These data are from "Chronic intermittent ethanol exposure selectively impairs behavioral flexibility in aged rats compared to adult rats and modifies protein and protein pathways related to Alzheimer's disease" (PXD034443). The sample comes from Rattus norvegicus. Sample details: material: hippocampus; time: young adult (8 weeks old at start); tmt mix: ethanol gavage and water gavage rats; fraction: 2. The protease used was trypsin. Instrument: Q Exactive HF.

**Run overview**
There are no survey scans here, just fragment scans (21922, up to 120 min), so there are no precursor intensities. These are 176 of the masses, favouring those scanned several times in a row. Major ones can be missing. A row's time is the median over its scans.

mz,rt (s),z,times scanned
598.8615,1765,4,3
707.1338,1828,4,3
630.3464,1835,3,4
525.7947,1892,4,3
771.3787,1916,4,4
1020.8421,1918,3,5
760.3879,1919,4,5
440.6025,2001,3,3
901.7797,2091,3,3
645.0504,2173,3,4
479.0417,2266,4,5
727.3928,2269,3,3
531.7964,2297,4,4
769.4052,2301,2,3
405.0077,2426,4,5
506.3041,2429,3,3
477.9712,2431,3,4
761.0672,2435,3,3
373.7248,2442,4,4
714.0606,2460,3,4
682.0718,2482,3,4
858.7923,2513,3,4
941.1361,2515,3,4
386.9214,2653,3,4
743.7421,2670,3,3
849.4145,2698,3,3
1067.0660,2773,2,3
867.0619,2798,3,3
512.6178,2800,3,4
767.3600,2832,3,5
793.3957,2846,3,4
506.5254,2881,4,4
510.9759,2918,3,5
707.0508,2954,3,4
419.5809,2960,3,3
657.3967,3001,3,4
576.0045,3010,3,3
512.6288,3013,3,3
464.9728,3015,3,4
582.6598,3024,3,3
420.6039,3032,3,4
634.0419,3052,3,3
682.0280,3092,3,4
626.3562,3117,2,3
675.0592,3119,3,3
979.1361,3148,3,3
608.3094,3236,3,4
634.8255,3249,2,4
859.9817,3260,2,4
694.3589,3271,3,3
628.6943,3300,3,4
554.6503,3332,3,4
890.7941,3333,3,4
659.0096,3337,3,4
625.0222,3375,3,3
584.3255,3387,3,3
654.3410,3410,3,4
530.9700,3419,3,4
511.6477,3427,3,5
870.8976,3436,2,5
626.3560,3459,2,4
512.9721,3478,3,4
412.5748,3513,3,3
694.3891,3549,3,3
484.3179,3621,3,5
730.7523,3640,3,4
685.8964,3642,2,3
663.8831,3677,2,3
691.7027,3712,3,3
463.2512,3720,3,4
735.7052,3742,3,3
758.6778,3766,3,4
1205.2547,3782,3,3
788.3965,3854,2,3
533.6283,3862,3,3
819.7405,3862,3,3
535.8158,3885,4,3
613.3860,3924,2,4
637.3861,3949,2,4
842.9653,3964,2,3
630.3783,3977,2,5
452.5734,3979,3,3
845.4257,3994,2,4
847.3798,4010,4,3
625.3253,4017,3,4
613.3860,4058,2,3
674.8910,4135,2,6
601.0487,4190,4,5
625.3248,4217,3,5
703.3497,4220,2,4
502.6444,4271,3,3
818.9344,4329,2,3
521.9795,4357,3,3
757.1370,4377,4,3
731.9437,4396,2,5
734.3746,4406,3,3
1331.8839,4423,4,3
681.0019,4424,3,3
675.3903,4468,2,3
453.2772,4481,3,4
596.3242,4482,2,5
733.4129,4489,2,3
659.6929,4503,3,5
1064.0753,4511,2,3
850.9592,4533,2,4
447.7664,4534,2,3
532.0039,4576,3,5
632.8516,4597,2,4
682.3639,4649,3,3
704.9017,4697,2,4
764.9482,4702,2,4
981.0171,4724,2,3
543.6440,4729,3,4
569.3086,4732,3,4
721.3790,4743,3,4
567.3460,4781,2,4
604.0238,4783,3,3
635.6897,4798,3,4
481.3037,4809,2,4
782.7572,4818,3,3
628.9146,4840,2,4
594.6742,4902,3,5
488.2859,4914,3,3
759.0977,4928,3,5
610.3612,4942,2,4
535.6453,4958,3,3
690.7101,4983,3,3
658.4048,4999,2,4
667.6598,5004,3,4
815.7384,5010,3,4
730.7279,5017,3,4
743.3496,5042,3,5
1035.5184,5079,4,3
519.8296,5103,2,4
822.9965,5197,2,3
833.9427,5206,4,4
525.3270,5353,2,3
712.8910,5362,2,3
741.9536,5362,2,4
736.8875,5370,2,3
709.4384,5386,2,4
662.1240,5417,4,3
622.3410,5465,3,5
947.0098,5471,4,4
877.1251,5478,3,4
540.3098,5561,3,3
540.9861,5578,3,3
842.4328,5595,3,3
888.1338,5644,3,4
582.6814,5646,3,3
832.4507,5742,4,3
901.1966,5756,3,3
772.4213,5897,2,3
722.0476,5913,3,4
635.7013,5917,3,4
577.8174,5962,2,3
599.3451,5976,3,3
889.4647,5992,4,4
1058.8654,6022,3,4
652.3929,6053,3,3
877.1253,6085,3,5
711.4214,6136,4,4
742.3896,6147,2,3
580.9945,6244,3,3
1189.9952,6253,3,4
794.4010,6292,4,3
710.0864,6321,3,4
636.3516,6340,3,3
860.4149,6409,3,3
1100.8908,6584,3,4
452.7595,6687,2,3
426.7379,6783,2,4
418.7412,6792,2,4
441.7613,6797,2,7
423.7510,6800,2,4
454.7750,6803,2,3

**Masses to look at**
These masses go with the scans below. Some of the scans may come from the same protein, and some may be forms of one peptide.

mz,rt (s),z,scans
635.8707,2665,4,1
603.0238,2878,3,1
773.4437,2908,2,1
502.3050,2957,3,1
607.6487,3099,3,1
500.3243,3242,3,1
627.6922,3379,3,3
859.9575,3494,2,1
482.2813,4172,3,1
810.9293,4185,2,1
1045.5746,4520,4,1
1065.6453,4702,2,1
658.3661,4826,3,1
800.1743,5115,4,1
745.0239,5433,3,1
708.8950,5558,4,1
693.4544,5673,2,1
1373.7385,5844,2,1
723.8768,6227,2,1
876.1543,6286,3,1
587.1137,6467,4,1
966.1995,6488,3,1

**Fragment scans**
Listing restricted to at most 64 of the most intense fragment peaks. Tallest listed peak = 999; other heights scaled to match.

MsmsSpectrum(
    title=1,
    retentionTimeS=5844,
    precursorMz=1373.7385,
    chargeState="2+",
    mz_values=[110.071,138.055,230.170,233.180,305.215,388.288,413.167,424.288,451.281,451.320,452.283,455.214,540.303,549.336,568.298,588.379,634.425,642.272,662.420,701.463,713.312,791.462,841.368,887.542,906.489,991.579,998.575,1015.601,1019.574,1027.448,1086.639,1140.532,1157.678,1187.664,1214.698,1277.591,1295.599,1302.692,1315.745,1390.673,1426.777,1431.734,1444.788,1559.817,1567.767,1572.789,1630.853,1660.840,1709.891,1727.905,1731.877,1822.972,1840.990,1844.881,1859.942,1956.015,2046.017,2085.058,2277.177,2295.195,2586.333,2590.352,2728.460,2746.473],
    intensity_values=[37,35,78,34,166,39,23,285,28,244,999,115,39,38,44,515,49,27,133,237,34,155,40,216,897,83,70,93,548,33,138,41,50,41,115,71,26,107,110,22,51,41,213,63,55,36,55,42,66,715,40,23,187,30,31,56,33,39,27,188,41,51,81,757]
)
Peptide call: [TMTpro]-FPLEDIPADETGAAQWLHK[TMTpro]
Probability: 99%
Other possibilities: -
From: 1-acylglycerol-3-phosphate O-acyltransferase 3 (Predicted), isoform CRA_b (Agpat3, A6JK33)
Fragment annotation: 451.320 = y1, 588.379 = y2, 701.463 = y3, 887.542 = y4, 1015.601 = y5, 1086.639 = y6, 1157.678 = y7, 1214.698 = y8, 1315.745 = y9, 1444.788 = y10, 1559.817 = y11, 1630.853 = y12, 1727.905 = y13, 1840.990 = y14, 1956.015 = y15, 2085.058 = y16, 2295.195 = y18, 452.283 = b1, 549.336 = b2, 662.420 = b3, 791.462 = b4, 906.489 = b5, 1019.574 = b6, 1187.664 = b8, 1302.692 = b9, 1431.734 = b10, 1660.840 = b13, 1731.877 = b14, 1859.942 = b15, 2046.017 = b16, 998.575 = y5-NH3, 1426.777 = y10-H2O, 1709.891 = y13-H2O, 1822.972 = y14-H2O, 2277.177 = y18-H2O, 424.288 = a1, 634.425 = a3, 991.579 = a6, 2746.473 = parent, 413.167 = int PADE, 455.214 = int PLED, 568.298 = int PLEDI, 110.071 = imm(H), 305.215 = cleaved tag

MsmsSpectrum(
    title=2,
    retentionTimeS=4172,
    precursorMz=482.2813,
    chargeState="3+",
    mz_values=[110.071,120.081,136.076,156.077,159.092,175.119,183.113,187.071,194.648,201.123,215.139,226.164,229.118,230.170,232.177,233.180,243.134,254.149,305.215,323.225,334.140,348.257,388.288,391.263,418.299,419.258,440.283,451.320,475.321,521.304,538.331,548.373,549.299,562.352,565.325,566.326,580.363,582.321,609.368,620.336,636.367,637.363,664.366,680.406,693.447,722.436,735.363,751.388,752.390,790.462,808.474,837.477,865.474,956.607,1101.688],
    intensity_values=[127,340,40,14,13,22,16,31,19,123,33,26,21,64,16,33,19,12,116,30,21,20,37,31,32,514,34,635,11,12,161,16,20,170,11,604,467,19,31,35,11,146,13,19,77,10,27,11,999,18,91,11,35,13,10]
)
Peptide call: [TMTpro]-NFADLEK[TMTpro]
Probability: 99%
Other possibilities: -
From: Regulatory associated protein of MTOR, complex 1 (Rptor, D3ZDU2)
Fragment annotation: 451.320 = y1, 226.164 = y1^2+, 580.363 = y2, 693.447 = y3, 808.474 = y4, 419.258 = b1, 566.326 = b2, 637.363 = b3, 752.390 = b4, 865.474 = b5, 562.352 = y2-H2O, 790.462 = y4-H2O, 549.299 = b2-NH3, 620.336 = b3-NH3, 735.363 = b4-NH3, 391.263 = a1, 538.331 = a2, 609.368 = a3, 837.477 = a5, 187.071 = int AD, 201.123 = int DL-CO, 215.139 = int LE-CO, 229.118 = int DL, 243.134 = int LE, 334.140 = int FAD, 120.081 = imm(F), 305.215 = cleaved tag

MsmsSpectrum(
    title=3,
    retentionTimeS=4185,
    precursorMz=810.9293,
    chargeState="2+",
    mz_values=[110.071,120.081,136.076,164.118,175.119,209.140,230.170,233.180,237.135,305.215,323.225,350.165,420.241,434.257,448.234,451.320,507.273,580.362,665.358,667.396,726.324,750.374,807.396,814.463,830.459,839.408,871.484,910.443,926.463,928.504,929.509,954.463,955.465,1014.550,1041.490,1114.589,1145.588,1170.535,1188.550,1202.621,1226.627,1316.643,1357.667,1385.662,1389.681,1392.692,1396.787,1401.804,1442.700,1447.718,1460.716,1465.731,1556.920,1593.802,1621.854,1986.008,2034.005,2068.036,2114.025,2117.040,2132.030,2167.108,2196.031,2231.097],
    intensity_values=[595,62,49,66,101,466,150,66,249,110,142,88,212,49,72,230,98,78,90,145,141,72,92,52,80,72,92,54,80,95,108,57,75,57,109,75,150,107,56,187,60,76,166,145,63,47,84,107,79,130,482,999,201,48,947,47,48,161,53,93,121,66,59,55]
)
Peptide call: [TMTpro]-N[Deamidated]SWGGFSEK[TMTpro]
Probability: 99%
Other possibilities: -
From: Atlastin-1 (Atl1, Q6PST4)
Fragment annotation: 451.320 = y1, 580.362 = y2, 667.396 = y3, 814.463 = y4, 871.484 = y5, 928.504 = y6, 1114.589 = y7, 420.241 = b1, 507.273 = b2, 750.374 = b4, 807.396 = b5, 954.463 = b6, 1041.490 = b7, 1170.535 = b8, 665.358 = a3, 120.081 = imm(F), 305.215 = cleaved tag, 929.509 = y6 isotope

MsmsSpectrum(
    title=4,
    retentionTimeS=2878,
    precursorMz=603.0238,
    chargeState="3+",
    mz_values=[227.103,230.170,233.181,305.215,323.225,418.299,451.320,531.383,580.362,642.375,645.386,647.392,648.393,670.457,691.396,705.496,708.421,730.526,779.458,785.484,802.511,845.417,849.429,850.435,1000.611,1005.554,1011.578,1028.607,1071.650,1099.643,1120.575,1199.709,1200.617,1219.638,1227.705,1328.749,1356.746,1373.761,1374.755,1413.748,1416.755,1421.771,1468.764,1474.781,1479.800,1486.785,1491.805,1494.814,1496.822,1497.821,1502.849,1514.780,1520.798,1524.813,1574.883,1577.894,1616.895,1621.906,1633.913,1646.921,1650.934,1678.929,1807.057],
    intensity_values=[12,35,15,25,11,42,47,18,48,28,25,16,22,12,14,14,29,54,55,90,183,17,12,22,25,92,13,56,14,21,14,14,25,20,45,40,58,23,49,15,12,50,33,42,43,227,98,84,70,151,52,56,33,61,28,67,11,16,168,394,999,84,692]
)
Peptide call: [TMTpro]-IIRDPEAQEK[TMTpro]
Probability: 99%
Other possibilities: -
From: NACHT and WD repeat domain containing 2 (Nwd2, A0A0G2JZT1)
Fragment annotation: 451.320 = y1, 580.362 = y2, 708.421 = y3, 779.458 = y4, 1005.554 = y6, 1120.575 = y7, 418.299 = b1, 531.383 = b2, 802.511 = b4, 1028.607 = b6, 1099.643 = b7, 1227.705 = b8, 1356.746 = b9, 691.396 = y3-NH3, 670.457 = b3-NH3, 785.484 = b4-NH3, 1011.578 = b6-NH3, 1000.611 = a6, 1071.650 = a7, 1199.709 = a8, 1328.749 = a9, 1807.057 = parent, 305.215 = cleaved tag

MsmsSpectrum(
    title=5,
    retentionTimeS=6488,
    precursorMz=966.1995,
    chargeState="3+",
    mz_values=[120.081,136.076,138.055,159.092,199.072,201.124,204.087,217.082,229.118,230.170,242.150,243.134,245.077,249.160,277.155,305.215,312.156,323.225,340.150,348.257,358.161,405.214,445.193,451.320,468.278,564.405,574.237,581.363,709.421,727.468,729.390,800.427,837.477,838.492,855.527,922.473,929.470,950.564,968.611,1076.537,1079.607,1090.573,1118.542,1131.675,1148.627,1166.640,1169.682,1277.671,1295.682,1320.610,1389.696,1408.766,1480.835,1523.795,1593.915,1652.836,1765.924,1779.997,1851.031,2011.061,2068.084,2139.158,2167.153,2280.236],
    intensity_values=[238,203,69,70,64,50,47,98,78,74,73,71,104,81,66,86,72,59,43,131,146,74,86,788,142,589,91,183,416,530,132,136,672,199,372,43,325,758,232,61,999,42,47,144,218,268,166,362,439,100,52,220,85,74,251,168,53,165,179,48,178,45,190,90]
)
Peptide call: [TMTpro]-YLQQLESEIDELYIQYIK[TMTpro]
Probability: 99%
Other possibilities: -
From: Atlastin-1 (Atl1, Q6PST4)
Fragment annotation: 451.320 = y1, 564.405 = y2, 727.468 = y3, 855.527 = y4, 968.611 = y5, 1131.675 = y6, 468.278 = b1, 581.363 = b2, 709.421 = b3, 837.477 = b4, 950.564 = b5, 1079.607 = b6, 1166.640 = b7, 1295.682 = b8, 1408.766 = b9, 1523.795 = b10, 1652.836 = b11, 1765.924 = b12, 1148.627 = b7-H2O, 1277.671 = b8-H2O, 199.072 = int ES-H2O, 201.124 = int ID-CO, 217.082 = int ES, 229.118 = int ID, 242.150 = int LQ, 243.134 = int LE, 245.077 = int DE, 249.160 = int LY-CO, 277.155 = int LY, 340.150 = int EID-H2O, 358.161 = int EID, 405.214 = int YIQ, 445.193 = int SEID, 136.076 = imm(Y), 305.215 = cleaved tag

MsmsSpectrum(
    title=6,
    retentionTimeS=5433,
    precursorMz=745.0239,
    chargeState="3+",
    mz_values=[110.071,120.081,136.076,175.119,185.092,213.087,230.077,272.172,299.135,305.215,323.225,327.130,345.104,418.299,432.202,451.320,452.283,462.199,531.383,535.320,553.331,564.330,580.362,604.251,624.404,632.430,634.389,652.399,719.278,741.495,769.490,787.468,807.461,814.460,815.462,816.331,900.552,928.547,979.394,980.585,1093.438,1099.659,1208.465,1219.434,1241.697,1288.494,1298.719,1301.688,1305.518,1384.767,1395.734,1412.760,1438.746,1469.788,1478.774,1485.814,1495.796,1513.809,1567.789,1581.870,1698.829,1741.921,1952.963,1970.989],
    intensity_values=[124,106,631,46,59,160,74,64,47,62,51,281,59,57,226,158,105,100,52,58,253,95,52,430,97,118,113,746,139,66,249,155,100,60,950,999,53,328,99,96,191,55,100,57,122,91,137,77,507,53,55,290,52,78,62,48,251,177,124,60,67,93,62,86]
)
Peptide call: [TMTpro]-FTVYIPDNYPDGDC[Carbamidomethyl]PR
Probability: 99%
Other possibilities: -
From: AKT-interacting protein (Aktip, Q5FVH4)
Fragment annotation: 175.119 = y1, 272.172 = y2, 432.202 = y3, 604.251 = y5, 719.278 = y6, 816.331 = y7, 979.394 = y8, 1093.438 = y9, 1208.465 = y10, 1305.518 = y11, 452.283 = b1, 553.331 = b2, 652.399 = b3, 815.462 = b4, 928.547 = b5, 1288.494 = y11-NH3, 535.320 = b2-H2O, 634.389 = b3-H2O, 624.404 = a3, 787.468 = a4, 900.552 = a5, 185.092 = int PD-CO, 213.087 = int PD, 230.077 = int DN, 327.130 = int PDN, 120.081 = imm(F), 136.076 = imm(Y), 305.215 = cleaved tag

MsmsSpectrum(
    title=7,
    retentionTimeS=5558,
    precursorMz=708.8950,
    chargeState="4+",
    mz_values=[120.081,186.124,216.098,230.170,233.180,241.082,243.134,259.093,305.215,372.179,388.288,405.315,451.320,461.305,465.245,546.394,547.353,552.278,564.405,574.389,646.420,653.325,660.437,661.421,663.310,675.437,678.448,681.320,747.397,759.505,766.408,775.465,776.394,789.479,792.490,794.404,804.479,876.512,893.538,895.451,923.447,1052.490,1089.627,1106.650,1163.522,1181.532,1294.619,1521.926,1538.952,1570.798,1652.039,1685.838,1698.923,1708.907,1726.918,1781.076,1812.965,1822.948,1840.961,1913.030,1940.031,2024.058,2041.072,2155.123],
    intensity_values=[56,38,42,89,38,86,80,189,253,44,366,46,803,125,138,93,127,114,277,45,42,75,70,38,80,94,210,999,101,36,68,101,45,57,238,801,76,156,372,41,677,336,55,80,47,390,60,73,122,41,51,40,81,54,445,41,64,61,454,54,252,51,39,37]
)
Peptide call: [TMTpro]-C[Carbamidomethyl]SELEEELK[TMTpro]NVTNNLK[TMTpro]
Probability: 99%
Other possibilities: -
From: a variant or close relative of Tropomyosin alpha-1 chain (Tpm1, P04692)
Fragment annotation: 451.320 = y1, 564.405 = y2, 678.448 = y3, 792.490 = y4, 893.538 = y5, 1106.650 = y7, 1538.952 = y8, 1652.039 = y9, 1781.076 = y10, 465.245 = b1, 552.278 = b2, 681.320 = b3, 794.404 = b4, 923.447 = b5, 1052.490 = b6, 1181.532 = b7, 1294.619 = b8, 1726.918 = b9, 1840.961 = b10, 1940.031 = b11, 2041.072 = b12, 2155.123 = b13, 546.394 = y2-H2O, 660.437 = y3-H2O, 661.421 = y3-NH3, 775.465 = y4-NH3, 876.512 = y5-NH3, 1089.627 = y7-NH3, 1521.926 = y8-NH3, 663.310 = b3-H2O, 776.394 = b4-H2O, 1163.522 = b7-H2O, 1708.907 = b9-H2O, 1822.948 = b10-H2O, 2024.058 = b12-NH3, 653.325 = a3, 766.408 = a4, 895.451 = a5, 1698.923 = a9, 1812.965 = a10, 216.098 = int TN, 241.082 = int EE-H2O, 243.134 = int EL, 259.093 = int EE, 372.179 = int ELE, 547.353 = int K[TMTpro]N, 646.420 = int K[TMTpro]NV, 675.437 = int ELK[TMTpro], 759.505 = int LK[TMTpro]NV, 789.479 = int ELK[TMTpro]N, 804.479 = int EELK[TMTpro], 305.215 = cleaved tag

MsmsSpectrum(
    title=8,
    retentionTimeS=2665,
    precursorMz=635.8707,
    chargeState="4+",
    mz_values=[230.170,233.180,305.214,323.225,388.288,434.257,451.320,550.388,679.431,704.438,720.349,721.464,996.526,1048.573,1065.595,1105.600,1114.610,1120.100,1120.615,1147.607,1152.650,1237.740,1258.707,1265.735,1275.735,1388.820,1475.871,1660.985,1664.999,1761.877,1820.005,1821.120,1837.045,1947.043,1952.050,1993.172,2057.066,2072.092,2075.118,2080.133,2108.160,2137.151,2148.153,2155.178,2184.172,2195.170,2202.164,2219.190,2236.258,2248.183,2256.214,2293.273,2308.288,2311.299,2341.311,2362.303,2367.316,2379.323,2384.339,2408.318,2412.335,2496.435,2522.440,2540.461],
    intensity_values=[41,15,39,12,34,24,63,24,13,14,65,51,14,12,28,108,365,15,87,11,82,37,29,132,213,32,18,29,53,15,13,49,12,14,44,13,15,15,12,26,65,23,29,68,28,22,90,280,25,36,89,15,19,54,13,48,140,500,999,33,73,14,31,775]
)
Peptide call: [TMTpro]-ENGDK[TMTpro]IPITNENRK[TMTpro]
Probability: 99%
Other possibilities: -
From: Ubiquitin-protein ligase E3A (Ube3a, A0ABK0L068)
Fragment annotation: 451.320 = y1, 721.464 = y3, 1065.595 = y6, 1275.735 = y8, 1388.820 = y9, 1821.120 = y10, 1993.172 = y12, 434.257 = b1, 720.349 = b4, 1152.650 = b5, 1265.735 = b6, 1475.871 = b8, 1820.005 = b11, 704.438 = y3-NH3, 1048.573 = y6-NH3, 1258.707 = y8-NH3, 1237.740 = a6, 2540.461 = parent, 305.214 = cleaved tag

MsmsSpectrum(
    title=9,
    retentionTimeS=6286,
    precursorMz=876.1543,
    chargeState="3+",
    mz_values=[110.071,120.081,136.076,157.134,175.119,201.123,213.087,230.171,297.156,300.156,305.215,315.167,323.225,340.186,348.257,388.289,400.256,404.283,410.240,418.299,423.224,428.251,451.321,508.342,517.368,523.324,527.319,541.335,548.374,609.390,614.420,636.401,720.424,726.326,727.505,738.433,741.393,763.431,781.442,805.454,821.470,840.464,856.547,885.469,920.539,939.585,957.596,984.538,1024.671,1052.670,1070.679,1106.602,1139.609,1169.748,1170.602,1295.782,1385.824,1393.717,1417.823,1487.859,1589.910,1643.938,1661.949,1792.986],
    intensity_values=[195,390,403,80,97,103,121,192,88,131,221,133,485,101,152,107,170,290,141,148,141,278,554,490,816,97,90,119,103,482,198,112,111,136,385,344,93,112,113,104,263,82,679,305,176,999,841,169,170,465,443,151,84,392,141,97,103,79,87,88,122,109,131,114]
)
Peptide call: [TMTpro]-VLPLETLVTDAGEVM[Oxidation]ETGK[TMTpro]
Probability: 99%
Other possibilities: -
From: Stalled ribosome sensor GCN1 (Gcn1, F1LRI5)
Fragment annotation: 451.321 = y1, 508.342 = y2, 609.390 = y3, 738.433 = y4, 885.469 = y5, 984.538 = y6, 1170.602 = y8, 404.283 = b1, 517.368 = b2, 614.420 = b3, 727.505 = b4, 856.547 = b5, 957.596 = b6, 1070.679 = b7, 1169.748 = b8, 1385.824 = b10, 720.424 = y4-H2O, 821.470 = y5-CH4SO, 920.539 = y6-CH4SO, 1106.602 = y8-CH4SO, 1393.717 = y11-CH4SO, 939.585 = b6-H2O, 1052.670 = b7-H2O, 201.123 = int VT, 340.186 = int PLE, 305.215 = cleaved tag

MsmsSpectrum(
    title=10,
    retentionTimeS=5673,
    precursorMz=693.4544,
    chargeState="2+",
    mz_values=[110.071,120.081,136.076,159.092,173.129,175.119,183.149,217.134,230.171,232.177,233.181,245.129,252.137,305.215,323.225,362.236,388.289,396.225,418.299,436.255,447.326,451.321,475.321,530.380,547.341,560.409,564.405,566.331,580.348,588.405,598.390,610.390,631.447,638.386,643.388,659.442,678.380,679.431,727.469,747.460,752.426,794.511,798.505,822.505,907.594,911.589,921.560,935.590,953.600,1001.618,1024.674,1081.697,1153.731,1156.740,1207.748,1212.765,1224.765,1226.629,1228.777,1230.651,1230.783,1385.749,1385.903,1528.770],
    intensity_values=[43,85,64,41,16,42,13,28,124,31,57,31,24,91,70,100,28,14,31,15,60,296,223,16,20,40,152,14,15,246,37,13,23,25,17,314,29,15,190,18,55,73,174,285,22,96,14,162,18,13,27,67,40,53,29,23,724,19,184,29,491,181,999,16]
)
Peptide call: [TMTpro]-GLLAYLK[TMTpro]
Probability: 99%
Other possibilities: -
From: 1-acylglycerol-3-phosphate O-acyltransferase 3 (Predicted), isoform CRA_b (Agpat3, A6JK33)
Fragment annotation: 451.321 = y1, 564.405 = y2, 727.469 = y3, 798.505 = y4, 911.589 = y5, 1024.674 = y6, 362.236 = b1, 475.321 = b2, 588.405 = b3, 659.442 = b4, 822.505 = b5, 935.590 = b6, 447.326 = a2, 560.409 = a3, 631.447 = a4, 794.511 = a5, 907.594 = a6, 1385.903 = parent, 136.076 = imm(Y), 305.215 = cleaved tag

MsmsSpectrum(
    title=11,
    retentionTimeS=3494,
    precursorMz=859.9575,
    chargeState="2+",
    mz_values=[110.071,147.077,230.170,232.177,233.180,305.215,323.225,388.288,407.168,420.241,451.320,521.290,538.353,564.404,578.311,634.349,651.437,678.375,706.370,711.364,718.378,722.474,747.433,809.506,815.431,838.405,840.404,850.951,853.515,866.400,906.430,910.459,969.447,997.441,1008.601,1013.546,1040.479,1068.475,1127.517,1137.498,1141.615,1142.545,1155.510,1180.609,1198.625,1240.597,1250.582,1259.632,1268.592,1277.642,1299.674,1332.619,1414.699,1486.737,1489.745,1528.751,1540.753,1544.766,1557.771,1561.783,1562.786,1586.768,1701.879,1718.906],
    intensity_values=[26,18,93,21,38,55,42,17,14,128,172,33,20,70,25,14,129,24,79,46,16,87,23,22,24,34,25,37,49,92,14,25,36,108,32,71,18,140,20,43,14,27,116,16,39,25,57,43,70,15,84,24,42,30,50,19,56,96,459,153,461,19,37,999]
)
Peptide call: [TMTpro]-DTGQC[Carbamidomethyl]MASLK[TMTpro]
Probability: 99%
Other possibilities: -
From: NACHT and WD repeat domain containing 2 (Nwd2, A0A0G2JZT1)
Fragment annotation: 451.320 = y1, 564.404 = y2, 651.437 = y3, 722.474 = y4, 853.515 = y5, 1013.546 = y6, 1198.625 = y8, 1299.674 = y9, 420.241 = b1, 521.290 = b2, 578.311 = b3, 706.370 = b4, 866.400 = b5, 997.441 = b6, 1068.475 = b7, 1155.510 = b8, 1268.592 = b9, 1180.609 = y8-H2O, 1137.498 = b8-H2O, 1250.582 = b9-H2O, 678.375 = a4, 838.405 = a5, 969.447 = a6, 1040.479 = a7, 1127.517 = a8, 1240.597 = a9, 850.951 = parent-H2O^2+, 1718.906 = parent, 305.215 = cleaved tag

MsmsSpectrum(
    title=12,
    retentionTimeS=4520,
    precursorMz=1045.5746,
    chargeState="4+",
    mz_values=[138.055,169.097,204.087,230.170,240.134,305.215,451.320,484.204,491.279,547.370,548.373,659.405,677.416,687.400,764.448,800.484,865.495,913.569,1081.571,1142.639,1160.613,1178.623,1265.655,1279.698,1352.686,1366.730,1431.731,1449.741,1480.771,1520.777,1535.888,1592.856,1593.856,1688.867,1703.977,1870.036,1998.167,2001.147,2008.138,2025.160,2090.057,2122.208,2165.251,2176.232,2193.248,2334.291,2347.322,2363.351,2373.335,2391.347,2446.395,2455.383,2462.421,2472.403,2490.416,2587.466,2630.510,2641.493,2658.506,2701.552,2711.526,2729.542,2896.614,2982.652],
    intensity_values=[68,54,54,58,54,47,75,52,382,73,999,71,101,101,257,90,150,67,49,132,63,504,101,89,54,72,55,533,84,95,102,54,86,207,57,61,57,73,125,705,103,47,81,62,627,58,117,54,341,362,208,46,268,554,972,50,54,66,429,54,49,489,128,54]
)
Peptide call: [TMTpro]-ADPVLLNN[Deamidated]HSNLK[TMTpro]PAPTVPAAPSSPDTTSEPK[TMTpro]
Probability: 55%
Other possibilities: [TMTpro]-ADPVLLN[Deamidated]NHSNLK[TMTpro]PAPTVPAAPSSPDTTSEPK[TMTpro] [45%]
From: Cell cycle exit and neuronal differentiation protein 1 (Cend1, Q5FVI4)
Fragment annotation for the first candidate: 451.320 = y1, 548.373 = y2, 677.416 = y3, 764.448 = y4, 865.495 = y5, 1081.571 = y7, 1178.623 = y8, 1265.655 = y9, 1352.686 = y10, 1449.741 = y11, 1520.777 = y12, 1688.867 = y14, 491.279 = b2, 687.400 = b4, 800.484 = b5, 913.569 = b6, 1142.639 = b8, 1279.698 = b9, 1366.730 = b10, 1480.771 = b11, 1593.856 = b12, 659.405 = y3-H2O, 1160.613 = y8-H2O, 1431.731 = y11-H2O, 2008.138 = b13-H2O, 2176.232 = b15-H2O, 2641.493 = b20-H2O, 2896.614 = b23-H2O, 169.097 = int PA, 240.134 = int PAA, 484.204 = int PSSPD, 305.215 = cleaved tag

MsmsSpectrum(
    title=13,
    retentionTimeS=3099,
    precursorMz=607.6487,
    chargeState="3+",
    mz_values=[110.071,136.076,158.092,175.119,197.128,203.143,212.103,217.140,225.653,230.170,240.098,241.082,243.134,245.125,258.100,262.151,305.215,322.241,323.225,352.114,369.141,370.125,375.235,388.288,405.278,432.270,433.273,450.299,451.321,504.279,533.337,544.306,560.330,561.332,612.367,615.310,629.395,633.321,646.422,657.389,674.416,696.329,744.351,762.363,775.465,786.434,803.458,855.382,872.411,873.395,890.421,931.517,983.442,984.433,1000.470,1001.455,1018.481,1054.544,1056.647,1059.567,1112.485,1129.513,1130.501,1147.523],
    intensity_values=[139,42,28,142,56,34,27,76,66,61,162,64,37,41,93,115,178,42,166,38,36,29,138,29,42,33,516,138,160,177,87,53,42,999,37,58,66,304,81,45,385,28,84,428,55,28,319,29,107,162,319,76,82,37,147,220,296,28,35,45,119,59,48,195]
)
Peptide call: [TMTpro]-QQLEQQEEELSR
Probability: 99%
Other possibilities: -
From: Kinesin-like protein (Kifc2, A0A0G2K857)
Fragment annotation: 175.119 = y1, 262.151 = y2, 375.235 = y3, 504.279 = y4, 633.321 = y5, 762.363 = y6, 890.421 = y7, 1018.481 = y8, 1147.523 = y9, 433.273 = b1, 561.332 = b2, 674.416 = b3, 803.458 = b4, 931.517 = b5, 1059.567 = b6, 158.092 = y1-NH3, 245.125 = y2-NH3, 615.310 = y5-H2O, 744.351 = y6-H2O, 872.411 = y7-H2O, 873.395 = y7-NH3, 1000.470 = y8-H2O, 1001.455 = y8-NH3, 1129.513 = y9-H2O, 1130.501 = y9-NH3, 544.306 = b2-NH3, 657.389 = b3-NH3, 786.434 = b4-NH3, 405.278 = a1, 533.337 = a2, 646.422 = a3, 775.465 = a4, 243.134 = int LE, 305.215 = cleaved tag

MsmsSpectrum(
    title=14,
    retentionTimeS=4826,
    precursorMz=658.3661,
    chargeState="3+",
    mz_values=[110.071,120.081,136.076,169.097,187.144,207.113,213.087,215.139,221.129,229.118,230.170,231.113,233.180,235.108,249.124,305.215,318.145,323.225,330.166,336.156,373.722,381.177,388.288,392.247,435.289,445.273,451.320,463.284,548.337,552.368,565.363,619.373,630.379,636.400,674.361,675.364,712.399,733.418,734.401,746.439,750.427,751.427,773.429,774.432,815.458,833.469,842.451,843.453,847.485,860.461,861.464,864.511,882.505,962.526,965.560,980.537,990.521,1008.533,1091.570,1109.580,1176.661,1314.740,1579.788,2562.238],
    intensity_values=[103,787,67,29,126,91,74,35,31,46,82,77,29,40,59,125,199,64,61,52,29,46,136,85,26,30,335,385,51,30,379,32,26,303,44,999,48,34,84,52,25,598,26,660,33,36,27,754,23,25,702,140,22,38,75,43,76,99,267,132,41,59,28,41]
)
Peptide call: [TMTpro]-SAPDVSFTIDANK[TMTpro]
Probability: 99%
Other possibilities: -
From: Dystrobrevin, alpha (Dtna, A0A8I6AQU5)
Fragment annotation: 451.320 = y1, 565.363 = y2, 636.400 = y3, 751.427 = y4, 864.511 = y5, 965.560 = y6, 392.247 = b1, 463.284 = b2, 675.364 = b4, 774.432 = b5, 861.464 = b6, 1008.533 = b7, 1109.580 = b8, 548.337 = y2-NH3, 619.373 = y3-NH3, 733.418 = y4-H2O, 734.401 = y4-NH3, 847.485 = y5-NH3, 445.273 = b2-H2O, 843.453 = b6-H2O, 990.521 = b7-H2O, 1091.570 = b8-H2O, 435.289 = a2, 746.439 = a5, 833.469 = a6, 980.537 = a7, 169.097 = int AP, 187.144 = int TI-CO, 207.113 = int SF-CO, 213.087 = int PD, 215.139 = int TI, 221.129 = int FT-CO, 229.118 = int ID, 231.113 = int FT-H2O, 235.108 = int SF, 249.124 = int FT, 318.145 = int SFT-H2O, 330.166 = int TID, 336.156 = int SFT, 120.081 = imm(F), 305.215 = cleaved tag

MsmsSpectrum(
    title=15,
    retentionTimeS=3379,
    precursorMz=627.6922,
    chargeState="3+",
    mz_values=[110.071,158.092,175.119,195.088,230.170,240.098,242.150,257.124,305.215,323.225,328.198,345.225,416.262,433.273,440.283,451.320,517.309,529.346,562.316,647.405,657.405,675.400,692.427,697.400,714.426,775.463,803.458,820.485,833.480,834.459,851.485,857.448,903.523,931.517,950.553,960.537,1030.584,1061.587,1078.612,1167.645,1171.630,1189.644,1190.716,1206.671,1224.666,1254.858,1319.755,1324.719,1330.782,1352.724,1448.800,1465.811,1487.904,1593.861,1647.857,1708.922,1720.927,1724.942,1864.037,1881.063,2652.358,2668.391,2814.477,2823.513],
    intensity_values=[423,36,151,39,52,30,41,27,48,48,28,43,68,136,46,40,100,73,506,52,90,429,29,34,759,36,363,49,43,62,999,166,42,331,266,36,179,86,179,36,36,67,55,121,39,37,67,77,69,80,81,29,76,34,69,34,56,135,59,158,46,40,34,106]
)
Peptide call: [TMTpro]-QELQQVHGQLAGLR
Probability: 99%
Other possibilities: -
From: Kinesin-like protein (Kifc2, A0A0G2K857)
Fragment annotation: 175.119 = y1, 345.225 = y3, 416.262 = y4, 529.346 = y5, 657.405 = y6, 714.426 = y7, 851.485 = y8, 950.553 = y9, 1078.612 = y10, 1206.671 = y11, 1319.755 = y12, 1448.800 = y13, 433.273 = b1, 562.316 = b2, 675.400 = b3, 803.458 = b4, 931.517 = b5, 1030.584 = b6, 1167.645 = b7, 1224.666 = b8, 1352.724 = b9, 1465.811 = b10, 1593.861 = b12, 158.092 = y1-NH3, 328.198 = y3-NH3, 697.400 = y7-NH3, 834.459 = y8-NH3, 1061.587 = y10-NH3, 1189.644 = y11-NH3, 647.405 = a3, 775.463 = a4, 903.523 = a5, 1881.063 = parent, 195.088 = int HG, 242.150 = int LQ, 257.124 = int QQ, 110.071 = imm(H), 305.215 = cleaved tag

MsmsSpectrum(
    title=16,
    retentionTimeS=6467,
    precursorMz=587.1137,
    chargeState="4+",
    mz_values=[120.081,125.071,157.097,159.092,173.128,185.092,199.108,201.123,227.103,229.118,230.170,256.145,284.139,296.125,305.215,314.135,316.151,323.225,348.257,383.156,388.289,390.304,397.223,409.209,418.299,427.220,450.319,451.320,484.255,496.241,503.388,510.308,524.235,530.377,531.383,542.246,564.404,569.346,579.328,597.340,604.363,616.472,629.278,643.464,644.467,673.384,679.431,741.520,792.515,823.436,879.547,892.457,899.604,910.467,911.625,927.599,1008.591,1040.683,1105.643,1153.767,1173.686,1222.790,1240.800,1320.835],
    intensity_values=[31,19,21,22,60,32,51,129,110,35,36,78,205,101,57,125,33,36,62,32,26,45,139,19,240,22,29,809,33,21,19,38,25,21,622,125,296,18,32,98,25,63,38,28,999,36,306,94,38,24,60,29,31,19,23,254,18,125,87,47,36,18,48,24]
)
Peptide call: [TMTpro]-ILIPWLLSPESLDIK[TMTpro]
Probability: 99%
Other possibilities: -
From: Atlastin-1 (Atl1, Q6PST4)
Fragment annotation: 451.320 = y1, 564.404 = y2, 679.431 = y3, 792.515 = y4, 879.547 = y5, 1008.591 = y6, 1105.643 = y7, 418.299 = b1, 531.383 = b2, 644.467 = b3, 741.520 = b4, 927.599 = b5, 1040.683 = b6, 1153.767 = b7, 1240.800 = b8, 1222.790 = b8-H2O, 390.304 = a1, 503.388 = a2, 616.472 = a3, 899.604 = a5, 157.097 = int SP-CO, 173.128 = int LS-CO, 185.092 = int SP, 199.108 = int PE-CO, 201.123 = int LS, 227.103 = int PE, 229.118 = int LD, 256.145 = int PW-CO, 284.139 = int PW, 296.125 = int SPE-H2O, 314.135 = int SPE, 316.151 = int SLD, 397.223 = int IPW, 427.220 = int LSPE, 510.308 = int LIPW, 542.246 = int PESLD, 597.340 = int PWLLS, 159.092 = imm(W), 305.215 = cleaved tag

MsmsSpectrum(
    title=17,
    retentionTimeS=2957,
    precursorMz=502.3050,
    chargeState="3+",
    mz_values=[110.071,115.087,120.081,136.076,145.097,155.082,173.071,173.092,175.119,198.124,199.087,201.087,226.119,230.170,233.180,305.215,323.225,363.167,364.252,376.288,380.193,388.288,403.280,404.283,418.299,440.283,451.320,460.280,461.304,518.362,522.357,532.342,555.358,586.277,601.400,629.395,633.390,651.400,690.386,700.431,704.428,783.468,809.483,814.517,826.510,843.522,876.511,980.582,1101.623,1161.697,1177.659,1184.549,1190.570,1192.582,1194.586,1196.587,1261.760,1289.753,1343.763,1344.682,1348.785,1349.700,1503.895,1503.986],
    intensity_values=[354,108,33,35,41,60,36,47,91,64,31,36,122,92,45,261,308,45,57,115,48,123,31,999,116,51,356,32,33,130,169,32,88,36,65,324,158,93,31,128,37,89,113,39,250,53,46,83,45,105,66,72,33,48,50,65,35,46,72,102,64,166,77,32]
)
Peptide call: [TMTpro]-VPQAT[Dehydrated]AEAK[TMTpro]
Probability: 75%
Other possibilities: [TMTpro]-VPQATAE[Dehydrated]AK[TMTpro] [10%]
From: Cell cycle exit and neuronal differentiation protein 1 (Cend1, Q5FVI4)
Fragment annotation for the first candidate: 451.320 = y1, 522.357 = y2, 651.400 = y3, 876.511 = y6, 1101.623 = y8, 404.283 = b1, 629.395 = b3, 700.431 = b4, 783.468 = b5, 633.390 = y3-H2O, 704.428 = y4-H2O, 376.288 = a1, 601.400 = a3, 226.119 = int AT[Dehydrated]A, 380.193 = int PQAT[Dehydrated], 305.215 = cleaved tag

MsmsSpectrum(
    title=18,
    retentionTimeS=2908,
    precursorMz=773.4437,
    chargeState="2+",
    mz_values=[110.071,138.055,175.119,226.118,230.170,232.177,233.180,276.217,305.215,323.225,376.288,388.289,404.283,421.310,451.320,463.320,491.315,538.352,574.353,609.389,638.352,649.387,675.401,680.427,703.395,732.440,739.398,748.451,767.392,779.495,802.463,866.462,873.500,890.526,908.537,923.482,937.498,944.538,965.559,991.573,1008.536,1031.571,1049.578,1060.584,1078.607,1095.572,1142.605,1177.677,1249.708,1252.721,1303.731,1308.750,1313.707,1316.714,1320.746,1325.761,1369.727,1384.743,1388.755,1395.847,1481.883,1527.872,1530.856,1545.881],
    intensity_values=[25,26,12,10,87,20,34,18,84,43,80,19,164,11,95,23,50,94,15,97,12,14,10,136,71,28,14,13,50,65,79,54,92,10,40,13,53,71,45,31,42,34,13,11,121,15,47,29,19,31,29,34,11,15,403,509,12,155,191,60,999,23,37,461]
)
Peptide call: [TMTpro]-VSM[Oxidation]EVAASK[TMTpro]
Probability: 99%
Other possibilities: -
From: 1-acylglycerol-3-phosphate O-acyltransferase 3 (Predicted), isoform CRA_b (Agpat3, A6JK33)
Fragment annotation: 451.320 = y1, 538.352 = y2, 609.389 = y3, 680.427 = y4, 779.495 = y5, 908.537 = y6, 1142.605 = y8, 404.283 = b1, 491.315 = b2, 638.352 = b3, 767.392 = b4, 866.462 = b5, 937.498 = b6, 1008.536 = b7, 1095.572 = b8, 890.526 = y6-H2O, 991.573 = y7-CH4SO, 1078.607 = y8-CH4SO, 574.353 = b3-CH4SO, 703.395 = b4-CH4SO, 802.463 = b5-CH4SO, 873.500 = b6-CH4SO, 944.538 = b7-CH4SO, 1031.571 = b8-CH4SO, 376.288 = a1, 463.320 = a2, 739.398 = a4, 1545.881 = parent, 305.215 = cleaved tag

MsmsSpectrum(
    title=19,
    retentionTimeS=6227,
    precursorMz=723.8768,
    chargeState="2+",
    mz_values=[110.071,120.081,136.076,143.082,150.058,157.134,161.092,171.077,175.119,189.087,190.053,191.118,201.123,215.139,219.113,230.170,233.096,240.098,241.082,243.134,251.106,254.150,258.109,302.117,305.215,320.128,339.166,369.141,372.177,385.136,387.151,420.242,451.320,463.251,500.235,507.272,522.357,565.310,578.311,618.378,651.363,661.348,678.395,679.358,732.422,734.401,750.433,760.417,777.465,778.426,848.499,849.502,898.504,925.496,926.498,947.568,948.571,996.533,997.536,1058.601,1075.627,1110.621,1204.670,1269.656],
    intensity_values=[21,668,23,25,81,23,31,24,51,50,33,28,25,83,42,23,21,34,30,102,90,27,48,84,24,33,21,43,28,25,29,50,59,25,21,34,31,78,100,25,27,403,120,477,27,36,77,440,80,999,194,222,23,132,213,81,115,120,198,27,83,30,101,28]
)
Peptide call: [TMTpro]-DSATVFALSTM
Probability: 99%
Other possibilities: -
From: Atlastin-1 (Atl1, Q6PST4)
Fragment annotation: 150.058 = y1, 251.106 = y2, 420.242 = b1, 507.272 = b2, 578.311 = b3, 679.358 = b4, 778.426 = b5, 925.496 = b6, 996.533 = b7, 233.096 = y2-H2O, 320.128 = y3-H2O, 661.348 = b4-H2O, 760.417 = b5-H2O, 651.363 = a4, 750.433 = a5, 161.092 = int ST-CO, 171.077 = int ST-H2O, 189.087 = int ST, 191.118 = int FA-CO, 201.123 = int TV, 219.113 = int FA, 120.081 = imm(F), 305.215 = cleaved tag

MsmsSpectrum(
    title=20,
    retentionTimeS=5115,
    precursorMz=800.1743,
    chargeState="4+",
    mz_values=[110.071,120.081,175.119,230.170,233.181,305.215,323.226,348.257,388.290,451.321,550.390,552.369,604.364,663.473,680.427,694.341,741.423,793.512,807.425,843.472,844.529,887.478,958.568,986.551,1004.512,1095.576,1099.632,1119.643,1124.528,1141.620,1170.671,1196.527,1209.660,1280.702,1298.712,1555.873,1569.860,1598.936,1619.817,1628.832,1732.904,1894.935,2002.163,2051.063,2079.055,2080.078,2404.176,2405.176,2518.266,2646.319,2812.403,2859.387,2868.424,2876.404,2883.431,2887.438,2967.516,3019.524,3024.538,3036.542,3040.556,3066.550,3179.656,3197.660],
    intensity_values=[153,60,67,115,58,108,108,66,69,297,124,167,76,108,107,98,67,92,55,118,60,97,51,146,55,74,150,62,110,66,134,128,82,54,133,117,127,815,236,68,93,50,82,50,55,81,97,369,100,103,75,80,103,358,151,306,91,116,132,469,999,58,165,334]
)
Peptide call: unknown

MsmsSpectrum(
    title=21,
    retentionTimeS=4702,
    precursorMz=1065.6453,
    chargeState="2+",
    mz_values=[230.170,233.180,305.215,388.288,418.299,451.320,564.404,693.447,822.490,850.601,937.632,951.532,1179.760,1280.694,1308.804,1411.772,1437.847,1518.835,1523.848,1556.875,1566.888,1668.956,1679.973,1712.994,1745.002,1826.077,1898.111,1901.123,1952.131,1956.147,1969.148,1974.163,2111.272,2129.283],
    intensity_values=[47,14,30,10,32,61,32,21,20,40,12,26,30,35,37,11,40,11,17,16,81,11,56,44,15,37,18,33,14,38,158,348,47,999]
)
Peptide call: [TMTpro]-IK[TMTpro]SEIEEELK[TMTpro]
Probability: 99%
Other possibilities: -
From: Bcl2-like 13 (Bcl2l13, A0A8I6ABQ2)
Fragment annotation: 451.320 = y1, 564.404 = y2, 693.447 = y3, 822.490 = y4, 951.532 = y5, 1280.694 = y8, 1712.994 = y9, 418.299 = b1, 850.601 = b2, 937.632 = b3, 1179.760 = b5, 1308.804 = b6, 1437.847 = b7, 1566.888 = b8, 1679.973 = b9, 305.215 = cleaved tag

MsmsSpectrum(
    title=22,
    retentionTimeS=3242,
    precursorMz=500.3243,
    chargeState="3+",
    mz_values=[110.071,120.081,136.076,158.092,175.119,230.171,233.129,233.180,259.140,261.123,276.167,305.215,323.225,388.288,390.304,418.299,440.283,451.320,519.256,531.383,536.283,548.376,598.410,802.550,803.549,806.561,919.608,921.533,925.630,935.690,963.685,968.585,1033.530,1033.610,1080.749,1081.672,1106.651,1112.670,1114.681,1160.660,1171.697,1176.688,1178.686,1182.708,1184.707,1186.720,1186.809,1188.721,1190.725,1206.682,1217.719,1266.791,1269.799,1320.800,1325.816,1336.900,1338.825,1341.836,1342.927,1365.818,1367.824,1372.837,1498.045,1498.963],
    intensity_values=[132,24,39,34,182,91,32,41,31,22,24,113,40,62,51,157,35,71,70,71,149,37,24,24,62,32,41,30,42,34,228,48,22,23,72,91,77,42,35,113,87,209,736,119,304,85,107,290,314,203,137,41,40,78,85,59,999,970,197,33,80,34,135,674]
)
Peptide call: [TMTpro]-LIK[TMTpro]PYTR
Probability: 85%
Other possibilities: -
Fragment annotation: 175.119 = y1, 276.167 = y2, 536.283 = y4, 968.585 = y5, 1081.672 = y6, 418.299 = b1, 531.383 = b2, 963.685 = b3, 158.092 = y1-NH3, 259.140 = y2-NH3, 519.256 = y4-NH3, 390.304 = a1, 935.690 = a3, 1498.963 = parent, 136.076 = imm(Y), 305.215 = cleaved tag

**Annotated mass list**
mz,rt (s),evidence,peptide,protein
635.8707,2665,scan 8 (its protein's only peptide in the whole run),[TMTpro]-ENGDK[TMTpro]IPITNENRK[TMTpro],Ube3a (rests on one peptide)
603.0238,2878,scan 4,[TMTpro]-IIRDPEAQEK[TMTpro],Nwd2
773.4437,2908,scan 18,[TMTpro]-VSM[Oxidation]EVAASK[TMTpro],Agpat3
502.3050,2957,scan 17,[TMTpro]-VPQAT[Dehydrated]AEAK[TMTpro] (site uncertain),Cend1
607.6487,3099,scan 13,[TMTpro]-QQLEQQEEELSR,Kifc2
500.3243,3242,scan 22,[TMTpro]-LIK[TMTpro]PYTR,-
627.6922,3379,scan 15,[TMTpro]-QELQQVHGQLAGLR,Kifc2
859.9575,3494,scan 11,[TMTpro]-DTGQC[Carbamidomethyl]MASLK[TMTpro],Nwd2
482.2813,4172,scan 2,[TMTpro]-NFADLEK[TMTpro],Rptor
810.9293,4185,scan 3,[TMTpro]-N[Deamidated]SWGGFSEK[TMTpro],Atl1
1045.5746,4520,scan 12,[TMTpro]-ADPVLLNN[Deamidated]HSNLK[TMTpro]PAPTVPAAPSSPDTTSEPK[TMTpro] (site uncertain),Cend1
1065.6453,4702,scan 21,[TMTpro]-IK[TMTpro]SEIEEELK[TMTpro],Bcl2l13
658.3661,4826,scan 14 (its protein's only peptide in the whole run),[TMTpro]-SAPDVSFTIDANK[TMTpro],Dtna (rests on one peptide)
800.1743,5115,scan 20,unassigned,-
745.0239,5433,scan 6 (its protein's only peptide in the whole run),[TMTpro]-FTVYIPDNYPDGDC[Carbamidomethyl]PR,Aktip (rests on one peptide)
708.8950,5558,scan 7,[TMTpro]-C[Carbamidomethyl]SELEEELK[TMTpro]NVTNNLK[TMTpro],a variant or close relative of Tpm1
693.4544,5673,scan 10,[TMTpro]-GLLAYLK[TMTpro],Agpat3
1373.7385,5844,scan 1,[TMTpro]-FPLEDIPADETGAAQWLHK[TMTpro],Agpat3
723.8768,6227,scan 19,[TMTpro]-DSATVFALSTM,Atl1
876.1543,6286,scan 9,[TMTpro]-VLPLETLVTDAGEVM[Oxidation]ETGK[TMTpro],Gcn1
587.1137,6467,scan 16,[TMTpro]-ILIPWLLSPESLDIK[TMTpro],Atl1
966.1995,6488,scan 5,[TMTpro]-YLQQLESEIDELYIQYIK[TMTpro],Atl1

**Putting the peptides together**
- Scans 1, 10 and 18: 3 peptides of 1-acylglycerol-3-phosphate O-acyltransferase 3 (Predicted), isoform CRA_b (Agpat3, A6JK33). These scans cover residues 2-8, 187-195 and 258-276 of its 376 residues.
- Scans 3, 5, 16 and 19: 4 peptides of Atlastin-1 (Atl1, Q6PST4). These scans cover residues 9-17, 159-169, 299-313 and 417-434 of its 558 residues.
- Scans 4 and 11: 2 peptides of NACHT and WD repeat domain containing 2 (Nwd2, A0A0G2JZT1). These scans cover residues 300-309 and 1274-1283 of its 1754 residues.
- Scans 12 and 17: 2 peptides of Cell cycle exit and neuronal differentiation protein 1 (Cend1, Q5FVI4). These scans cover residues 17-25 and 67-98 of its 149 residues.
- Scans 13 and 15: 2 peptides of Kinesin-like protein (Kifc2, A0A0G2K857). These scans cover residues 226-237 and 339-352 of its 807 residues.